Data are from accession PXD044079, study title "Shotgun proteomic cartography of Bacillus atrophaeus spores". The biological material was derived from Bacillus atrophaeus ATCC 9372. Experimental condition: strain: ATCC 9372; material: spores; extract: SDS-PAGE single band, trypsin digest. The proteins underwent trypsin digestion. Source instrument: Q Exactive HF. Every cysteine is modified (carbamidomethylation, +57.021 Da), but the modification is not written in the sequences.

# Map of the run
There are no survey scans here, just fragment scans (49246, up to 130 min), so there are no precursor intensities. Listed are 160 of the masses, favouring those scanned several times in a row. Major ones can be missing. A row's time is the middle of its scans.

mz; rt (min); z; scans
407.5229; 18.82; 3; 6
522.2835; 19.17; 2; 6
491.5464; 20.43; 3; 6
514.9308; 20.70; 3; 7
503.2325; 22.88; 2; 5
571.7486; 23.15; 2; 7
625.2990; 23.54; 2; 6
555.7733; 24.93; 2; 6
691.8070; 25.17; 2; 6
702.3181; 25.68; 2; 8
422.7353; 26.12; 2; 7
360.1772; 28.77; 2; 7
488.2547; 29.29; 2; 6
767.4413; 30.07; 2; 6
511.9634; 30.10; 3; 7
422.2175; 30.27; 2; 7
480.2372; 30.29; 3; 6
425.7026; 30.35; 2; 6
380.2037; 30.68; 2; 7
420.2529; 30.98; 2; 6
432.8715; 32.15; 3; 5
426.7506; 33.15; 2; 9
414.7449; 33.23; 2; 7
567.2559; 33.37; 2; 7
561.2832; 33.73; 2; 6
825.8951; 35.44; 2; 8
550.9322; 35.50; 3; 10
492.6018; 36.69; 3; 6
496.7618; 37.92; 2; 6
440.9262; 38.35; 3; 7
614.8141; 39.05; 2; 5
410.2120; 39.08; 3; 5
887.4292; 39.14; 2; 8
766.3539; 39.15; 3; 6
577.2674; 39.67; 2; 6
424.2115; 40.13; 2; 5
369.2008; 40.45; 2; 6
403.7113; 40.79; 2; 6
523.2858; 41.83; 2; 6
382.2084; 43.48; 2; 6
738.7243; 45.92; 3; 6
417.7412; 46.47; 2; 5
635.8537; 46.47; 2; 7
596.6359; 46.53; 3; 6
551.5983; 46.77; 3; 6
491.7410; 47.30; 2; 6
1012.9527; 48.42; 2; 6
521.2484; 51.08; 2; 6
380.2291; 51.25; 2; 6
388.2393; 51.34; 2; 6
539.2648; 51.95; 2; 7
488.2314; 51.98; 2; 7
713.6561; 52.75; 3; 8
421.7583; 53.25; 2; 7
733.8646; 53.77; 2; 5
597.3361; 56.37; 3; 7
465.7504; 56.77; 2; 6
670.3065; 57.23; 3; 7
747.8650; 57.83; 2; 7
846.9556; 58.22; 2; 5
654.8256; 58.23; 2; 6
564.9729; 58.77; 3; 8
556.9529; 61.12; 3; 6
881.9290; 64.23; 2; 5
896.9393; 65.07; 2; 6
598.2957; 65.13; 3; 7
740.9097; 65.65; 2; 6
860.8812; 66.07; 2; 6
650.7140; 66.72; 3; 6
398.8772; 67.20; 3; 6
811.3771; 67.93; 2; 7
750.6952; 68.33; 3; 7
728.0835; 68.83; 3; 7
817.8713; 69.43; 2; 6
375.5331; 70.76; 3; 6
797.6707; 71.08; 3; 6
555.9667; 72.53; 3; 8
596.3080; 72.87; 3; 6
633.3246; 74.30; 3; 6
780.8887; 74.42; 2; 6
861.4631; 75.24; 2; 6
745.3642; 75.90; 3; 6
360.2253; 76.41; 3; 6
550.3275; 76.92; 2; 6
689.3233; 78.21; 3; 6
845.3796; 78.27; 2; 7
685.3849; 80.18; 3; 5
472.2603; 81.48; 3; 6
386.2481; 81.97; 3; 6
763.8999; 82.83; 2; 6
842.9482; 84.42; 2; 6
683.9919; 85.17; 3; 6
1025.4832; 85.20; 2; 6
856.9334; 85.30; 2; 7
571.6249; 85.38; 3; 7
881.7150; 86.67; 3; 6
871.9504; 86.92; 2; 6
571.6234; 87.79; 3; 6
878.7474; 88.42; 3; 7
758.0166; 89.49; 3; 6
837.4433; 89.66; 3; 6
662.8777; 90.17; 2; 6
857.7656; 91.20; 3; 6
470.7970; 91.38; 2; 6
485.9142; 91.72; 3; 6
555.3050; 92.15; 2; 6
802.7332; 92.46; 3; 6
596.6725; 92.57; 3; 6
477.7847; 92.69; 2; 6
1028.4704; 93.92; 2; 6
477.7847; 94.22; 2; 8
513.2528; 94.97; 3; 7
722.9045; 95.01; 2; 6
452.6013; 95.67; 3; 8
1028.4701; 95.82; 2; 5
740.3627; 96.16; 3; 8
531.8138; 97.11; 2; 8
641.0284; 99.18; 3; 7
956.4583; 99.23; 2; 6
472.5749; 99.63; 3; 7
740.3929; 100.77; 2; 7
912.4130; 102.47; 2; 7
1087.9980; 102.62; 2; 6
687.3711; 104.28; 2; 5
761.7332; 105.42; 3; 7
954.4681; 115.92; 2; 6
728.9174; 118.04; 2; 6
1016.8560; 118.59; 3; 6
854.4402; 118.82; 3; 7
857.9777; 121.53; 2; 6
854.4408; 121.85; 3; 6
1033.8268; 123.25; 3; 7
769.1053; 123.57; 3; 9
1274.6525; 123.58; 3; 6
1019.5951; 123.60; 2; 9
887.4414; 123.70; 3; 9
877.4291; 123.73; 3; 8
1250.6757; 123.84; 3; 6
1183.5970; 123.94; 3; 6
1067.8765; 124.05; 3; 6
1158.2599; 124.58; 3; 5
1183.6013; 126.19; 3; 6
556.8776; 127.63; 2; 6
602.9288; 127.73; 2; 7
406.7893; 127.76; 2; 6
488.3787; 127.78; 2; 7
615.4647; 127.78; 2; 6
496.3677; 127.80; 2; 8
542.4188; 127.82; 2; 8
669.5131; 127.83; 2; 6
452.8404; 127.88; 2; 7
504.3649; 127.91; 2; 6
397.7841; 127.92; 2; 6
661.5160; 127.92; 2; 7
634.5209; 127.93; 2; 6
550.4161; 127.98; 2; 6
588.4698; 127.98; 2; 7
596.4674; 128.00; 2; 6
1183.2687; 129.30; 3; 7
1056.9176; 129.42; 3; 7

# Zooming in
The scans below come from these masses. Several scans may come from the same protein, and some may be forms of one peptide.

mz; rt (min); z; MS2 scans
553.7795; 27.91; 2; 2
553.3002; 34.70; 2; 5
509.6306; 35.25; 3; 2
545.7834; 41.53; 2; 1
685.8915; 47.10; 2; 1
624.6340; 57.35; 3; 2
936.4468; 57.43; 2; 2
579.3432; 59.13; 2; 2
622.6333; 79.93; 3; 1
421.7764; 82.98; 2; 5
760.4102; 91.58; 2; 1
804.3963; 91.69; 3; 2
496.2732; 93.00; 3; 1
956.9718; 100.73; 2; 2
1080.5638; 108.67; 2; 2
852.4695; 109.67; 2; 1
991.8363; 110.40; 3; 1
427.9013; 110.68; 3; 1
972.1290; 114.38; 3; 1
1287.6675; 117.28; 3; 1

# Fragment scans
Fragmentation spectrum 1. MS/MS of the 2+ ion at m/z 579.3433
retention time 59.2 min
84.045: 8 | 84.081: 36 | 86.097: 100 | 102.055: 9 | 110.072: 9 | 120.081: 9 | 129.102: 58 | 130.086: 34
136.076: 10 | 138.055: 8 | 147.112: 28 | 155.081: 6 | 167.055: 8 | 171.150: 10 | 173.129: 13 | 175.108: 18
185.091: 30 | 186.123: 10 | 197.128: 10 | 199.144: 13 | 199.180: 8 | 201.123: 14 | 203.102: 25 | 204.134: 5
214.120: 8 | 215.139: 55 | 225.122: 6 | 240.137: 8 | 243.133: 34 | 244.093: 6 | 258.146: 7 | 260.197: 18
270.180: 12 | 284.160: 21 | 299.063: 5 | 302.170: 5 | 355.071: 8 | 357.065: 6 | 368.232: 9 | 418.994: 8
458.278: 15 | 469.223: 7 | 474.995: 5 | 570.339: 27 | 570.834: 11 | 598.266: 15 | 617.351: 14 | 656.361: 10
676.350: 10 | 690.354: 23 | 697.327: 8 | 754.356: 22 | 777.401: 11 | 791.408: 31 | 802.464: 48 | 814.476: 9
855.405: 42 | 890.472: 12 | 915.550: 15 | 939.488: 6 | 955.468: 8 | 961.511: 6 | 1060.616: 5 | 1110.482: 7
Suggested sequence: ELIGKVEELK [0.99]
Peak annotations:
immonium E-H2O	84.045
immonium K-NH3	84.081
immonium L/I	86.097
a1	102.055
y1-H2O	129.102
y1-NH3	130.086
y1	147.112
a2	215.139
b2-H2O	225.122
b2	243.133
y2	260.197
y8 2+	458.278
p-H2O 2+	570.339
p-NH3 2+	570.834
y5	617.351
y7	802.464
y8	915.550

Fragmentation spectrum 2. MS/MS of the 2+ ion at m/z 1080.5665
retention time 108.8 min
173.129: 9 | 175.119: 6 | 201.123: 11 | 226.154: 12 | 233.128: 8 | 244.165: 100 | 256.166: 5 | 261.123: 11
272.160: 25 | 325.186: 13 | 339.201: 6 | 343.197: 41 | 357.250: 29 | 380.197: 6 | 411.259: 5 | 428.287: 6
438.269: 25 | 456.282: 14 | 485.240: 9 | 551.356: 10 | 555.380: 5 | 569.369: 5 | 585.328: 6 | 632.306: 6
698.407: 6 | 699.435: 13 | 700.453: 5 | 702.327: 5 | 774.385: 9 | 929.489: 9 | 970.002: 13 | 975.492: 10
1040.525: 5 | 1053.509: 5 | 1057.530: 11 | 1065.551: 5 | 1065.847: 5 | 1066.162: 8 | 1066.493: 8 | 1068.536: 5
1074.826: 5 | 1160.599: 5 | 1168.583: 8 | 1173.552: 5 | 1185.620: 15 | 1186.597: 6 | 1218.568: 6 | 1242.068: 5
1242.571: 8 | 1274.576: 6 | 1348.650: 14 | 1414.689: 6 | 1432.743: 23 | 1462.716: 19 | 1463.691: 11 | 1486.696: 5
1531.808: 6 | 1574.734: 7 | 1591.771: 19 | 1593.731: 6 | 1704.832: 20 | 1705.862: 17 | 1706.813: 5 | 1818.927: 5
Suggested sequence: TVAAILENYQQDDGSVVIPK [0.99]
Peak annotations:
a2	173.129
b2	201.123
y2-H2O	226.154
y2	244.165
int. AAI	256.166
b3	272.160
b4-H2O	325.186
b4	343.197
y3	357.250
a5	428.287
b5-H2O	438.269
b5	456.282
b6-H2O	551.356
y5	555.380
b6	569.369
b7	698.407
y7	699.435
y9	929.489
y10-NH3	1040.525
y11-NH3	1168.583
y11	1185.620
y12	1348.650
y13	1462.716
y14-NH3	1574.734
y14	1591.771
b16	1704.832

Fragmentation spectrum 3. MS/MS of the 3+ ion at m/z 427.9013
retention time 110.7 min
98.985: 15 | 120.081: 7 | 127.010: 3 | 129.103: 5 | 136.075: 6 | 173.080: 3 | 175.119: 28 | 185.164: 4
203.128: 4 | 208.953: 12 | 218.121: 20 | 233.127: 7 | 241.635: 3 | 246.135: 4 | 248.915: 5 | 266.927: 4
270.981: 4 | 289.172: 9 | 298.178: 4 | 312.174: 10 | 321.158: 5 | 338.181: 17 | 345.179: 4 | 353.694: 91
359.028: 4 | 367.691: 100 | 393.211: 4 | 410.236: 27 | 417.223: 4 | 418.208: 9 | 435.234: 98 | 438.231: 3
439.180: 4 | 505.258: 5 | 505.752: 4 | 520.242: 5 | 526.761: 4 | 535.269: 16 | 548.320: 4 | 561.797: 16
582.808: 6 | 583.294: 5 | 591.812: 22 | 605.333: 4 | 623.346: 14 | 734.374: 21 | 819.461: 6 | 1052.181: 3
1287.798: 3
Suggested sequence: VLQLLELPYR, carrying a calcium ion in place of two protons (+37.947 Da) at an undetermined site [0.90]
Peak annotations:
immonium Y	136.075
y1	175.119
a2	185.164
y3 2+	218.121
y2-NH3	321.158
y2	338.181
y3-H2O	417.223
y3-NH3	418.208
y3	435.234
y8-NH3 2+	526.761
y8 2+	535.269
y4	548.320
y9-H2O 2+	582.808
y9-NH3 2+	583.294
y9 2+	591.812
b6	734.374

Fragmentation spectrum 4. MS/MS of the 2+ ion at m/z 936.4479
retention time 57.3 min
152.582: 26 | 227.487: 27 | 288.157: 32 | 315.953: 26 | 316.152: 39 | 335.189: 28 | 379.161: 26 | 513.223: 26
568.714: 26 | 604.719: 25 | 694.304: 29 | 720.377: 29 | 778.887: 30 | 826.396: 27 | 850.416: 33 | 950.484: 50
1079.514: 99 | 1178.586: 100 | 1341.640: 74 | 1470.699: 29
Suggested sequence: SDISQYVETEKEQSTK [0.90]
Peak annotations:
a3	288.157
b3	316.152
y3	335.189
int. SQY	379.161
b5-H2O	513.223
b6	694.304
y6	720.377
y13 2+	778.887
y14-H2O 2+	826.396
y8	950.484
y9	1079.514
y10	1178.586
y11	1341.640

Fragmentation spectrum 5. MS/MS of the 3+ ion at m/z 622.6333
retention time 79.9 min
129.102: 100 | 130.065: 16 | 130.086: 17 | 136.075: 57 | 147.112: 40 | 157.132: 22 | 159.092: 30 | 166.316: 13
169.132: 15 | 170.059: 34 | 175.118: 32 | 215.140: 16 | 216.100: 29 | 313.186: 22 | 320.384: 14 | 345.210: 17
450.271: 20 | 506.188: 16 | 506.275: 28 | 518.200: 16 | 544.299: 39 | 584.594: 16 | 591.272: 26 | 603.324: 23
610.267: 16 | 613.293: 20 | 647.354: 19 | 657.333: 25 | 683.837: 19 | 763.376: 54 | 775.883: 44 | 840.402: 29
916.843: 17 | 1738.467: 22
Suggested sequence: WEGQYDPVKGAEIMSR [0.90]
Peak annotations:
immonium Y	136.075
immonium W	159.092
y1	175.118
y4	506.275
y10 2+	544.299
y7	763.376
y14 2+	775.883
y15 2+	840.402

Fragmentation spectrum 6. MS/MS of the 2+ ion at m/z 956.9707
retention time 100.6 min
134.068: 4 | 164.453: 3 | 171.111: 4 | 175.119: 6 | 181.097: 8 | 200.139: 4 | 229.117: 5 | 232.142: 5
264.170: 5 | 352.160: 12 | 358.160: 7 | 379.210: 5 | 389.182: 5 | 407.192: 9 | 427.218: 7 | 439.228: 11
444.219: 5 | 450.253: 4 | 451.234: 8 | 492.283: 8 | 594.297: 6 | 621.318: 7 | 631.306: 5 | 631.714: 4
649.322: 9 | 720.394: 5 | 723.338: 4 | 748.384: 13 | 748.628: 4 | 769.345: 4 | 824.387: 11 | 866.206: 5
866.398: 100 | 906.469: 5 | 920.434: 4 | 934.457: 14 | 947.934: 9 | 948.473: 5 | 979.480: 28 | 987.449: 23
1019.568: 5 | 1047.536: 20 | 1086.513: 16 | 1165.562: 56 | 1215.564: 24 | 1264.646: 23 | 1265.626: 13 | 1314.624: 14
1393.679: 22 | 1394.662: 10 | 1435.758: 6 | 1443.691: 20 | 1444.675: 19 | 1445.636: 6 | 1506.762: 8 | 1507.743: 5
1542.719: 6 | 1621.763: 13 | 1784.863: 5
Suggested sequence: KYDIEVWIPSQDTYR [0.90]
Peak annotations:
y1	175.119
int. DI	229.117
a2	264.170
int. DIE	358.160
b3-H2O	389.182
b3	407.192
y3	439.228
b5-H2O	631.306
b5	649.322
a6	720.394
b6	748.384
y6	769.345
y7	866.398
a7	906.469
b7	934.457
p-NH3 2+	948.473
y8	979.480
b8	1047.536
y9	1165.562
y10	1264.646
y11	1393.679
y12	1506.762
y13	1621.763
y14	1784.863
Further peaks fit a co-eluting peptide: GNPTVEVEVYTESGAFGR, charge 2, m/z 956.46; its peaks: y2 232.142, y3 379.210, y6 594.297, y7 723.338, y8 824.387, y9 987.449, y10 1086.513, y11 1215.564, y12 1314.624

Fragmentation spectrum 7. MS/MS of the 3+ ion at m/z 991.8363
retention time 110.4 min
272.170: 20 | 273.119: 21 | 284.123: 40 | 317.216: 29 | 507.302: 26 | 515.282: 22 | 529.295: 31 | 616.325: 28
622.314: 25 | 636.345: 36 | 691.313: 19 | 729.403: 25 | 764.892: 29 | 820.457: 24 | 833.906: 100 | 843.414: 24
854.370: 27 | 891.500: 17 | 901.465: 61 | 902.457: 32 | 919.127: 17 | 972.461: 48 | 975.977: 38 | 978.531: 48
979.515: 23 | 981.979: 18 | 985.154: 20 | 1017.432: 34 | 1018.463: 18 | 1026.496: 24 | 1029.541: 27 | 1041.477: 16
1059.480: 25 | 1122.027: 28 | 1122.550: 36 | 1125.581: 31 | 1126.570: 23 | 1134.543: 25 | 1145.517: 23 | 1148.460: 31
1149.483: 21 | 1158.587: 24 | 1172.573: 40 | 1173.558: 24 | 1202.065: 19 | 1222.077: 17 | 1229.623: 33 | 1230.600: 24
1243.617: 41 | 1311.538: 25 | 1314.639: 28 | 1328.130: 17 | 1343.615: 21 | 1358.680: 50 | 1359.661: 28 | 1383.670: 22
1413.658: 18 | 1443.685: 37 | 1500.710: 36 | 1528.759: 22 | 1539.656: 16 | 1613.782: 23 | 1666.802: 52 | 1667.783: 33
Suggested sequence: TDRDELLESLAAEGIEAEKGDLSPDAVK selected as M+2 [0.99]
Peak annotations:
int. PDA	284.123
y3	317.216
y10 2+	515.282
y5	529.295
y6	616.325
b11 2+	622.314
y7	729.403
y15 2+	764.892
b7	843.414
y9	901.465
y26 3+	919.127
b8	972.461
p-H2O 3+	985.154
y10	1029.541
b9-H2O	1041.477
b9	1059.480
b21 2+	1122.027
y11	1158.587
b10	1172.573
b23 2+	1222.077
y12	1229.623
b11	1243.617
b12	1314.639
b25 2+	1328.130
y13	1358.680
b13	1443.685
b14	1500.710
y15	1528.759
b15	1613.782

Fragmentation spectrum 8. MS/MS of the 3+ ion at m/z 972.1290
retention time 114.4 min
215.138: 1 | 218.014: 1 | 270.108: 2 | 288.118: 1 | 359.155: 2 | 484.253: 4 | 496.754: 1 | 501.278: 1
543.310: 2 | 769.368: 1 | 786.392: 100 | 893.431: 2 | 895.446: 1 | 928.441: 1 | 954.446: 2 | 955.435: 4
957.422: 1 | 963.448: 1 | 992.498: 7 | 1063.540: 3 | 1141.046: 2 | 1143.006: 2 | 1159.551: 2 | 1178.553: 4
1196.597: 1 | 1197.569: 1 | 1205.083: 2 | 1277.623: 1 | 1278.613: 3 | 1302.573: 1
Suggested sequence: ASEAFQDDEFDRILVDAPCSGFGVIR [0.90]
Peak annotations:
b3-H2O	270.108
b3	288.118
b4	359.155
y9 2+	496.754
y8	895.446
y9	992.498
y10	1063.540
y20 2+	1141.046
y11	1178.553
y21 2+	1205.083
y12	1277.623
y22 2+	1278.613

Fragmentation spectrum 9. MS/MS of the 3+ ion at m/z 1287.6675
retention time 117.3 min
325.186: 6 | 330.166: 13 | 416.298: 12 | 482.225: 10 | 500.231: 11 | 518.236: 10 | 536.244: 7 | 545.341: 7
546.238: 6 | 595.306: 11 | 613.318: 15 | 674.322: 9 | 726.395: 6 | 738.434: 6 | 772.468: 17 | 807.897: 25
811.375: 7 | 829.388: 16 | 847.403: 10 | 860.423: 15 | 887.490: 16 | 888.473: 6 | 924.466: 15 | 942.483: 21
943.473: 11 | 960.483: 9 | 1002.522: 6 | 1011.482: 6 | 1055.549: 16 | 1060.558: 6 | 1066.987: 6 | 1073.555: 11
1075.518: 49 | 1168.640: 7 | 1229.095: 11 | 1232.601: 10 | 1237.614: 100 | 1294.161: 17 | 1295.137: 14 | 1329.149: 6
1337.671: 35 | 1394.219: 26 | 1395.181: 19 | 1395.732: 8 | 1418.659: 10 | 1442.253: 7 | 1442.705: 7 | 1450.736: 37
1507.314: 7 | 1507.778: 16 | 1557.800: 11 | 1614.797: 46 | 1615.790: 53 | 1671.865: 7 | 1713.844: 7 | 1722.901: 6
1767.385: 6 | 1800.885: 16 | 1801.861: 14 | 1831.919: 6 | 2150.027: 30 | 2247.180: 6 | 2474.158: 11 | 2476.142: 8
Suggested sequence: TVESTLDTILLSIPNIPHDSVPVGETEDDNIEIRK selected as M+1 [0.99]
Peak annotations:
int. IPN	325.186
b3	330.166
y3	416.298
b5-H2O	500.231
b5	518.236
int. PHDSV	536.244
y4	545.341
b6-H2O	613.318
int. PNIPHD	674.322
y6	772.468
y14 2+	807.897
b8-H2O	829.388
b8	847.403
y7	887.490
b9-H2O	942.483
b9	960.483
y8	1002.522
b10-H2O	1055.549
b10	1073.555
y19 2+	1075.518
b11-H2O	1168.640
y22-NH3 2+	1229.095
y10	1232.601
y22 2+	1237.614
y23 2+	1294.161
y24-NH3 2+	1329.149
y24 2+	1337.671
y25 2+	1394.219
y12	1418.659
y26-NH3 2+	1442.253
y26 2+	1450.736
y27 2+	1507.314
y28 2+	1557.800
y14	1614.797
y14 iso1	1615.790
y30 2+	1671.865
y15	1713.844
y16	1800.885
y19	2150.027

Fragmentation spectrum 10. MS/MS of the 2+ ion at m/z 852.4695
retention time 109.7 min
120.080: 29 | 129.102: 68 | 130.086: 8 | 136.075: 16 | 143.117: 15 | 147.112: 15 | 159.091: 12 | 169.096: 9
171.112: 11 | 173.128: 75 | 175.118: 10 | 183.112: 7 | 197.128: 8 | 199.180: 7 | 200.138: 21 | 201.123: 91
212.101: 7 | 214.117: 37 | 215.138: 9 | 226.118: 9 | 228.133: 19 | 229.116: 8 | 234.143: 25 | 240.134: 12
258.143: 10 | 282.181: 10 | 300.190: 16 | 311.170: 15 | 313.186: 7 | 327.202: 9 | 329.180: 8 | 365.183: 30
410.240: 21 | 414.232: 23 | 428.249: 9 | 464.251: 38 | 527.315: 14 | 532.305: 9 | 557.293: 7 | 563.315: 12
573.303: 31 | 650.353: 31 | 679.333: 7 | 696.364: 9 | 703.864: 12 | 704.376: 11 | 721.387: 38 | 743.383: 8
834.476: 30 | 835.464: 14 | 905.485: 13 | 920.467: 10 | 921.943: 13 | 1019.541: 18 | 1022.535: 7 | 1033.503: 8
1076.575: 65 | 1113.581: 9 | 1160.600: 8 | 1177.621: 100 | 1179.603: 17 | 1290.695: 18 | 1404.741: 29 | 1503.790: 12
Suggested sequence: TVVNLTGNALASVVMSK [0.99]
Peak annotations:
y1-H2O	129.102
y1-NH3	130.086
y1	147.112
a2	173.128
b2-H2O	183.112
int. LT-H2O	197.128
int. NL-CO	200.138
b2	201.123
int. VN	214.117
int. LT	215.138
int. NL	228.133
y2	234.143
int. ASV-H2O	240.134
int. ASV	258.143
b3-H2O	282.181
b3	300.190
int. NLT-H2O	311.170
int. VVN	313.186
int. VNL	327.202
int. NLT	329.180
y3	365.183
b4	414.232
int. VNLT	428.249
y4	464.251
b5	527.315
y5	563.315
y6	650.353
y7	721.387
y8	834.476
y10	1019.541
y11	1076.575
y12-NH3	1160.600
y12	1177.621
y13	1290.695
y14	1404.741
y15	1503.790

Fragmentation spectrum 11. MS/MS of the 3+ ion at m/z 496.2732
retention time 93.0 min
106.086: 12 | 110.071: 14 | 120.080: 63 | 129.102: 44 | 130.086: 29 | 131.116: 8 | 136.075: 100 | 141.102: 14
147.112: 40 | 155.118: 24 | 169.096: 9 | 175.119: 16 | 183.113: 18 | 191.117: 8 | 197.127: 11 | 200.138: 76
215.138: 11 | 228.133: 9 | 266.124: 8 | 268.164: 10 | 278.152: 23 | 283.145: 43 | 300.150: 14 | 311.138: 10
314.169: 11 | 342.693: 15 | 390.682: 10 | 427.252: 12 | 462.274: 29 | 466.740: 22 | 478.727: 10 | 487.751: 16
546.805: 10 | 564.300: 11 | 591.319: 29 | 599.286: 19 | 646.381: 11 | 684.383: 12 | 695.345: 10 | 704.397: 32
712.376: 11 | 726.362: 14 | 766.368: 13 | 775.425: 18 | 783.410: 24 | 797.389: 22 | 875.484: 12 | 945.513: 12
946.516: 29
Suggested sequence: NNVRDIALEALMK [0.99]
Peak annotations:
y1-H2O	129.102
y1-NH3	130.086
y1	147.112
y2	278.152
b5 2+	300.150
b3-NH3	311.138
int. ALE	314.169
int. IALE	427.252
y4	462.274
y5	591.319
b5	599.286
b6-NH3	695.345
y6	704.397
b6	712.376
y7	775.425
b7	783.410

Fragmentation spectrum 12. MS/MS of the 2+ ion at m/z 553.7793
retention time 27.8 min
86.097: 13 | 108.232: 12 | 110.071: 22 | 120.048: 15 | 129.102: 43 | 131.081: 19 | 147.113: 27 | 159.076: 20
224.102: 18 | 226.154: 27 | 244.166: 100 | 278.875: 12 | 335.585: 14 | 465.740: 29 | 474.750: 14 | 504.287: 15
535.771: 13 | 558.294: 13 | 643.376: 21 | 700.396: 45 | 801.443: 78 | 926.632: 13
Suggested sequence: ASM[+15.9949]TGTGQLPK [0.99]
Peak annotations:
immonium L/I	86.097
y1-H2O	129.102
a2	131.081
y1	147.113
b2	159.076
y2-H2O	226.154
y2	244.166
y9-H2O 2+	465.740
y9 2+	474.750
y6	643.376
y7	700.396
y8	801.443

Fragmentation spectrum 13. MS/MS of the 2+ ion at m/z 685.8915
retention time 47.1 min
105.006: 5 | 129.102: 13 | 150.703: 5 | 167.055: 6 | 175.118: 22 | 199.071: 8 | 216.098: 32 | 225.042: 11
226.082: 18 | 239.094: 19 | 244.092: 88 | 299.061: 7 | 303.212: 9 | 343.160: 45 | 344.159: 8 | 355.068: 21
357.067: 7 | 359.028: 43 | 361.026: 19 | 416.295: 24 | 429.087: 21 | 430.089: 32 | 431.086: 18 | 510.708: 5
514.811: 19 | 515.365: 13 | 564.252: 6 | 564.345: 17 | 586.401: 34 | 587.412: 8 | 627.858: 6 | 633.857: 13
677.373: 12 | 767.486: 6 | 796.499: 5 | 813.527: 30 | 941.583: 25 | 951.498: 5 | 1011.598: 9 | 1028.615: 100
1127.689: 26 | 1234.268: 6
Suggested sequence: NEVSQQVAVLKR [0.99]
Peak annotations:
y1	175.118
a2	216.098
b2-H2O	226.082
b2	244.092
y2	303.212
b3	343.160
y3	416.295
y9 2+	514.811
y4	515.365
y10 2+	564.345
y5	586.401
p-NH3 2+	677.373
y7-NH3	796.499
y7	813.527
y8	941.583
y9-NH3	1011.598
y9	1028.615
y10	1127.689

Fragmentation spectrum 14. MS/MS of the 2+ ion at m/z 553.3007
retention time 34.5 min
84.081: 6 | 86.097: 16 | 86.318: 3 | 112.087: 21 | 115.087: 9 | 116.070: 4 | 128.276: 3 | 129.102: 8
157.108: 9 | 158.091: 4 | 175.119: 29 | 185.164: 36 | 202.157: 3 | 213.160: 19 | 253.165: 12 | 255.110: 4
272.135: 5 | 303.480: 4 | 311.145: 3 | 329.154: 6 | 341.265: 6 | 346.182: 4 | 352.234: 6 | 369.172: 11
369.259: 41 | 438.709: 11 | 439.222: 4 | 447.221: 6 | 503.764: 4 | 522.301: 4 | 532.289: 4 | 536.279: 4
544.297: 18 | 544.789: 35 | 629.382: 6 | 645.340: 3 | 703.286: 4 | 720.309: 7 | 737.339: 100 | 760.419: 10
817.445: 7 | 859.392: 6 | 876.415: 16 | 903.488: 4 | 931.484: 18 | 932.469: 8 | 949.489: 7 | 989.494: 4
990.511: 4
Suggested sequence: VLRPYMGNR [0.99]
Peak annotations:
immonium L/I	86.097
immonium R-NH3	112.087
y1-H2O	157.108
y1-NH3	158.091
y1	175.119
a2	185.164
b2	213.160
y2-NH3	272.135
y3-NH3	329.154
a3	341.265
y3	346.182
b3-NH3	352.234
y6 2+	369.172
b3	369.259
y7-NH3 2+	438.709
y7 2+	447.221
y8 2+	503.764
p-H2O 2+	544.297
p-NH3 2+	544.789
b5	629.382
y6-NH3	720.309
y6	737.339
b6	760.419
b7	817.445
y7-NH3	876.415
a8	903.488
b8	931.484
y8-NH3	989.494

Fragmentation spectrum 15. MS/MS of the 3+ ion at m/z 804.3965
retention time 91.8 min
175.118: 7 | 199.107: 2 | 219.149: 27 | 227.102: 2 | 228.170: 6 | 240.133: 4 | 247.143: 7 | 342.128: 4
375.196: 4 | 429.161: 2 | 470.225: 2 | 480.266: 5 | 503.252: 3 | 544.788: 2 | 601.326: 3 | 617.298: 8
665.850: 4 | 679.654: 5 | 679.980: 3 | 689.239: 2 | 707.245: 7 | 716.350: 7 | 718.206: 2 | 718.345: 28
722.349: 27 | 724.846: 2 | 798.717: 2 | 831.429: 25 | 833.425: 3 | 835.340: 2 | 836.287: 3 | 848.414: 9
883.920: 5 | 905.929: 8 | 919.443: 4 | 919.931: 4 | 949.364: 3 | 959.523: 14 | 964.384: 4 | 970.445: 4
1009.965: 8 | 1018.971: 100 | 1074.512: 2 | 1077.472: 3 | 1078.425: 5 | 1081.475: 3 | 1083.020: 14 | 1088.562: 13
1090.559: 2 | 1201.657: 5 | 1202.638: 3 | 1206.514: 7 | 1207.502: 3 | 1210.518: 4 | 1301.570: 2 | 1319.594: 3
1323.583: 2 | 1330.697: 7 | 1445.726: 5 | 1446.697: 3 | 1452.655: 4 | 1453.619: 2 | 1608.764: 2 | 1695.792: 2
Suggested sequence: FVKPEDSYDELEKLTNQAER [0.99]
Peak annotations:
y1	175.118
int. PE-CO	199.107
a2	219.149
int. PE	227.102
int. VK	228.170
b2	247.143
int. PED	342.128
y3	375.196
int. PEDS	429.161
int. KPED	470.225
y8 2+	480.266
y4	503.252
y9 2+	544.788
b5	601.326
y5	617.298
y11 2+	665.850
y17 3+	679.654
int. PEDSYD	707.245
b6	716.350
y6	718.345
y18 3+	722.349
p-NH3 3+	798.717
y7	831.429
y14 2+	848.414
y15 2+	905.929
y8	959.523
y16 2+	970.445
y17-H2O 2+	1009.965
y17 2+	1018.971
y18-NH3 2+	1074.512
b9	1081.475
y18 2+	1083.020
y9	1088.562
y10	1201.657
b10	1210.518
y11	1330.697
y12	1445.726
b12	1452.655
y13	1608.764
y14	1695.792

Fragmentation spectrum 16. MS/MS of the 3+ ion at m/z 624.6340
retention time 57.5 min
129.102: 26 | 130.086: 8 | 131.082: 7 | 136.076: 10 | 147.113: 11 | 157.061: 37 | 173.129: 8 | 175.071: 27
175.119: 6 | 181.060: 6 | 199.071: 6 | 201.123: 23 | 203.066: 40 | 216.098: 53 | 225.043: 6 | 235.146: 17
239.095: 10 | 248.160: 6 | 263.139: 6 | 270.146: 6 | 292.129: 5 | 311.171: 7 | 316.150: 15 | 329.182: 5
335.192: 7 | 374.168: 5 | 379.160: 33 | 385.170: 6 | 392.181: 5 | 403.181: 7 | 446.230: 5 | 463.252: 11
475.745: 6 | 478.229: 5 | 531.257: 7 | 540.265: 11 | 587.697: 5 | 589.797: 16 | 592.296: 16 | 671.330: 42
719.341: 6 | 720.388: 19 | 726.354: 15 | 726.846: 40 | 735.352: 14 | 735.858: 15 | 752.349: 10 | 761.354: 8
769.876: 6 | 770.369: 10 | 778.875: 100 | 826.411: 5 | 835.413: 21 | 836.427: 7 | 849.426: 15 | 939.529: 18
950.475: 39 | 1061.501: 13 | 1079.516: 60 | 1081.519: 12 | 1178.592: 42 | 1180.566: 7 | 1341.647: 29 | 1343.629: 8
Same neutral mass as scan 4, at another charge and at about the same time. Recurring here: that scan's b3, y3, y6, y8, y9, y10, y11 and y13 2+.
Suggested sequence: SDISQYVETEKEQSTK [0.99]
Peak annotations:
y1-H2O	129.102
y1-NH3	130.086
immonium Y	136.076
y1	147.113
int. IS-CO	173.129
a2	175.071
int. IS	201.123
b2	203.066
int. SQ	216.098
int. YV-CO	235.146
y2	248.160
int. YV	263.139
int. QY	292.129
int. ISQ-H2O	311.171
b3	316.150
int. ISQ	329.182
y3	335.192
int. YVE-H2O	374.168
int. SQY	379.160
b4-H2O	385.170
int. YVE	392.181
b4	403.181
y4-NH3	446.230
y4	463.252
y8 2+	475.745
int. SQYV	478.229
y9-H2O 2+	531.257
y9 2+	540.265
y10 2+	589.797
y5	592.296
y11 2+	671.330
y6	720.388
y12-H2O 2+	726.354
y12-NH3 2+	726.846
y12 2+	735.352
y12 2+ iso1	735.858
y13-H2O 2+	769.876
y13-NH3 2+	770.369
y13 2+	778.875
y14-H2O 2+	826.411
y14 2+	835.413
y7	849.426
y8	950.475
y9-H2O	1061.501
y9	1079.516
y10	1178.592
y11	1341.647

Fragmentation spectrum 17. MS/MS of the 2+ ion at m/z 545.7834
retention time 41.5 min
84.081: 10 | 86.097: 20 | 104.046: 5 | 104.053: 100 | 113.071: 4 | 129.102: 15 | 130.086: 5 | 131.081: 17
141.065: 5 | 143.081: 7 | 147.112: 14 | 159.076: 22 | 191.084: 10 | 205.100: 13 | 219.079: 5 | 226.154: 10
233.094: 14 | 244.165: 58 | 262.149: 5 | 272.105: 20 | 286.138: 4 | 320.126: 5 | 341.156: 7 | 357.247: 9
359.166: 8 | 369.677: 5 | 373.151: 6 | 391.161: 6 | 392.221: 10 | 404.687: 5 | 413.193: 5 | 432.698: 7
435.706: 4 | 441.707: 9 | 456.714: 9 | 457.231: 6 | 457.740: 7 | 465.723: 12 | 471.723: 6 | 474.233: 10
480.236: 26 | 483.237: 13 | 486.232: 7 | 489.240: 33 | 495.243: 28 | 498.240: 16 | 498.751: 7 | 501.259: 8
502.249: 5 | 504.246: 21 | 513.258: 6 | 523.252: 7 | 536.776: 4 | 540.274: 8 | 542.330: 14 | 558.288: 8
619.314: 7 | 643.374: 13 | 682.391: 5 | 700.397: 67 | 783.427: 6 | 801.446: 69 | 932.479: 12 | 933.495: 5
Against scan 12, the neutral mass is about 15.99 Da lighter. Recurring here: scan 12's b2, y1, y2, y6, y7 and y8.
Suggested sequence: ASMTGTGQLPK [0.99]
Peak annotations:
immonium K-NH3	84.081
immonium L/I	86.097
immonium M	104.053
y1-H2O	129.102
y1-NH3	130.086
a2	131.081
b2-H2O	141.065
y1	147.112
b2	159.076
int. SM-CO	191.084
int. MT-CO	205.100
int. SM	219.079
y2-H2O	226.154
int. MT	233.094
y2	244.165
b3-H2O	272.105
int. SMT	320.126
y3	357.247
b4-H2O	373.151
b4	391.161
y8-H2O 2+	392.221
y9-H2O 2+	457.740
y10-H2O 2+	501.259
p-H2O 2+	536.776
y5	542.330
y6	643.374
y7-H2O	682.391
y7	700.397
y8-H2O	783.427
y8	801.446
y9	932.479

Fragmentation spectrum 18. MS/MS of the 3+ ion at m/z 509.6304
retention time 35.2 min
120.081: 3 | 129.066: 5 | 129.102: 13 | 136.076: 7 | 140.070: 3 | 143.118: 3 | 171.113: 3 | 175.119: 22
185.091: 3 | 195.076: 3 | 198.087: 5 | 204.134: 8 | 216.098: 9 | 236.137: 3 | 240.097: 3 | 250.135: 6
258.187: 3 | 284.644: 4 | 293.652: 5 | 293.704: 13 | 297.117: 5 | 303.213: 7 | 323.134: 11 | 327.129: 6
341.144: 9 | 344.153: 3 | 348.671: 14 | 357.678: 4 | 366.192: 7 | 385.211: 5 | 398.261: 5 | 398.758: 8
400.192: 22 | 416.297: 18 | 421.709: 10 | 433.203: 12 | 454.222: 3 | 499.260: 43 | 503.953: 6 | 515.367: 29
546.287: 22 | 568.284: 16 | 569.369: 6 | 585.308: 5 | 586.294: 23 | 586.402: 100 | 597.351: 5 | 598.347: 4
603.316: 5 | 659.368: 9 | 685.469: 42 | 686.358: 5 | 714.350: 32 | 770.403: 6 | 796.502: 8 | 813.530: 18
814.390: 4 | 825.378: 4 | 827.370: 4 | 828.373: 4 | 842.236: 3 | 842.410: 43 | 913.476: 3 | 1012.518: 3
Relative to scan 13, this peptide measures about 156.10 Da heavier. The peaks in common include that scan's y1, y2, y3, y4, y5 and y7. Moved by the same mass: scan 13's b2 to 400.192 (b3 here), b3 to 499.260 (b4 here).
Suggested sequence: RNEVSQQVAVLKR [0.99]
Peak annotations:
int. VA-CO	143.118
int. VA	171.113
y1	175.119
int. SQ-H2O	198.087
int. SQ	216.098
b4 2+	250.135
y4 2+	258.187
b5-H2O 2+	284.644
b5 2+	293.652
y5 2+	293.704
y2	303.213
int. SQQ	344.153
b6-H2O 2+	348.671
b6 2+	357.678
y7-NH3 2+	398.758
b3	400.192
y3	416.297
b7 2+	421.709
b4	499.260
p-NH3 3+	503.953
y4	515.367
b5-H2O	568.284
y5-NH3	569.369
b5	586.294
y5	586.402
y6	685.469
a6	686.358
b6	714.350
y7-NH3	796.502
y7	813.530
b7-NH3	825.378
b7	842.410
b9	1012.518

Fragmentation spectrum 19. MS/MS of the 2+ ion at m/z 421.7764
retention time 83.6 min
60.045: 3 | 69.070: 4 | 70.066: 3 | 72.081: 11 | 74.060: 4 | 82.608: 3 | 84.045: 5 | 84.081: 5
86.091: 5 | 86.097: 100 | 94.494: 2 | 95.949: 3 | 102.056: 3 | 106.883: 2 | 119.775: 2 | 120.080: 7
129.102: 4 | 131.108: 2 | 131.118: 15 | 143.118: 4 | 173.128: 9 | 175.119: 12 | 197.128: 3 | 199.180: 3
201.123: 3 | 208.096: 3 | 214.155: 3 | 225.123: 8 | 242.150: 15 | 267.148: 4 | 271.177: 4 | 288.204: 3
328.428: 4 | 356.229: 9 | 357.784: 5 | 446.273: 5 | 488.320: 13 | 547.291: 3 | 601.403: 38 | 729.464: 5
Suggested sequence: IQLSILR [0.99]
Peak annotations:
immonium S	60.045
immonium Q-NH3	84.045
immonium L/I	86.097
int. LS-CO	173.128
y1	175.119
int. LS	201.123
a2	214.155
b2-NH3	225.123
b2	242.150
y2-NH3	271.177
y2	288.204
y6-H2O 2+	356.229
y4	488.320
y5	601.403
y6	729.464

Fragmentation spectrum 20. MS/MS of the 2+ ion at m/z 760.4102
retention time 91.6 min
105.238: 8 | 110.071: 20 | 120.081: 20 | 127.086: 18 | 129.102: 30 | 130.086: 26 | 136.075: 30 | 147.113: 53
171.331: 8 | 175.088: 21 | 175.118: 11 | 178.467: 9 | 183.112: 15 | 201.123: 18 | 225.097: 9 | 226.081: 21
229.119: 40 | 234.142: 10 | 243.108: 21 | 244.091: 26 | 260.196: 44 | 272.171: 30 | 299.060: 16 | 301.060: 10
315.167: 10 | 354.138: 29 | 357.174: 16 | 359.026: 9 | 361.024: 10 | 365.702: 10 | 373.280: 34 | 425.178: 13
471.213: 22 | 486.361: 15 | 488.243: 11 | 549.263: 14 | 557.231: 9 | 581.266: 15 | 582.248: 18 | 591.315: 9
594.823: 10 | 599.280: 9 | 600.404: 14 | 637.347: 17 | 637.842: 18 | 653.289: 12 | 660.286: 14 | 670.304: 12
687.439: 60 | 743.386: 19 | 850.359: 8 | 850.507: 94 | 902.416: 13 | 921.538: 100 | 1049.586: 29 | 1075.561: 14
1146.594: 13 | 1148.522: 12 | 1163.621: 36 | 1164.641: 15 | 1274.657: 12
Suggested sequence: LDQNQAYSNLLLK [0.99]
Peak annotations:
y1-H2O	129.102
y1-NH3	130.086
immonium Y	136.075
y1	147.113
a2	201.123
b2	229.119
int. QN	243.108
int. DQ	244.091
y2	260.196
int. SNL	315.167
b3	357.174
y3	373.280
b4	471.213
y4	486.361
b5-H2O	581.266
b5-NH3	582.248
b5	599.280
y5	600.404
y11-H2O 2+	637.347
y11-NH3 2+	637.842
b6-NH3	653.289
b6	670.304
y6	687.439
y7	850.507
b8-H2O	902.416
y8	921.538
y9	1049.586
y10-NH3	1146.594
y10	1163.621
y11-NH3	1274.657

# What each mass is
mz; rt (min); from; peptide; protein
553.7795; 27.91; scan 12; ASM[+15.9949]TGTGQLPK; serS
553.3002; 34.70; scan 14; VLRPYMGNR; serS
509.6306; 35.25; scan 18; RNEVSQQVAVLKR; serS
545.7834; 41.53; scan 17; ASMTGTGQLPK; serS
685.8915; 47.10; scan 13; NEVSQQVAVLKR; serS
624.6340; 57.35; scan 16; SDISQYVETEKEQSTK; GltT (A0ABN3Z761)
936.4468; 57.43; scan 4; SDISQYVETEKEQSTK; GltT (A0ABN3Z761)
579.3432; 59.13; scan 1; ELIGKVEELK; serS
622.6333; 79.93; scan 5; WEGQYDPVKGAEIMSR; GltT (A0ABN3Z761)
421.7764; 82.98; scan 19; IQLSILR; 16S rRNA (cytosine(967)-C(5))-methyltransferase (A0ABM5LW38)
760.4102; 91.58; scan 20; LDQNQAYSNLLLK; 16S rRNA (cytosine(967)-C(5))-methyltransferase (A0ABM5LW38)
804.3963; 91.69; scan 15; FVKPEDSYDELEKLTNQAER; serS
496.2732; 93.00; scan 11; NNVRDIALEALMK; 16S rRNA (cytosine(967)-C(5))-methyltransferase (A0ABM5LW38)
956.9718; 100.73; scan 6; KYDIEVWIPSQDTYR; serS
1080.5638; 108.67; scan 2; TVAAILENYQQDDGSVVIPK; serS
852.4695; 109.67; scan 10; TVVNLTGNALASVVMSK; GltT (A0ABN3Z761)
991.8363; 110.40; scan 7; TDRDELLESLAAEGIEAEKGDLSPDAVK selected as M+2; 16S rRNA (cytosine(967)-C(5))-methyltransferase (A0ABM5LW38)
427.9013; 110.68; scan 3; VLQLLELPYR, carrying a calcium ion in place of two protons (+37.947 Da) at an undetermined site; serS
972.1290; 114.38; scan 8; ASEAFQDDEFDRILVDAPCSGFGVIR; 16S rRNA (cytosine(967)-C(5))-methyltransferase (A0ABM5LW38)
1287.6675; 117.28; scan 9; TVESTLDTILLSIPNIPHDSVPVGETEDDNIEIRK selected as M+1; serS

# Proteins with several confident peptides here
- Scans 1, 2, 3, 6, 9, 12, 13, 14, 15, 17 and 18: 10 peptides of Serine--tRNA ligase (serS, A0ABM5M3A6). These scans cover residues 40-49, 52-64, 92-126, 203-213, 289-318, 334-348 and 392-420 of its 425 residues.
- Scans 4, 5, 10 and 16: 3 peptides of GltT (BATR1942_02725, A0ABN3Z761). These scans cover residues 115-130 and 386-418 of its 429 residues.
- Scans 7, 8, 11, 19 and 20: 5 peptides of 16S rRNA (cytosine(967)-C(5))-methyltransferase (BATR1942_05665, A0ABM5LW38). These scans cover residues 4-29, 189-216, 314-339 and 359-365 of its 447 residues.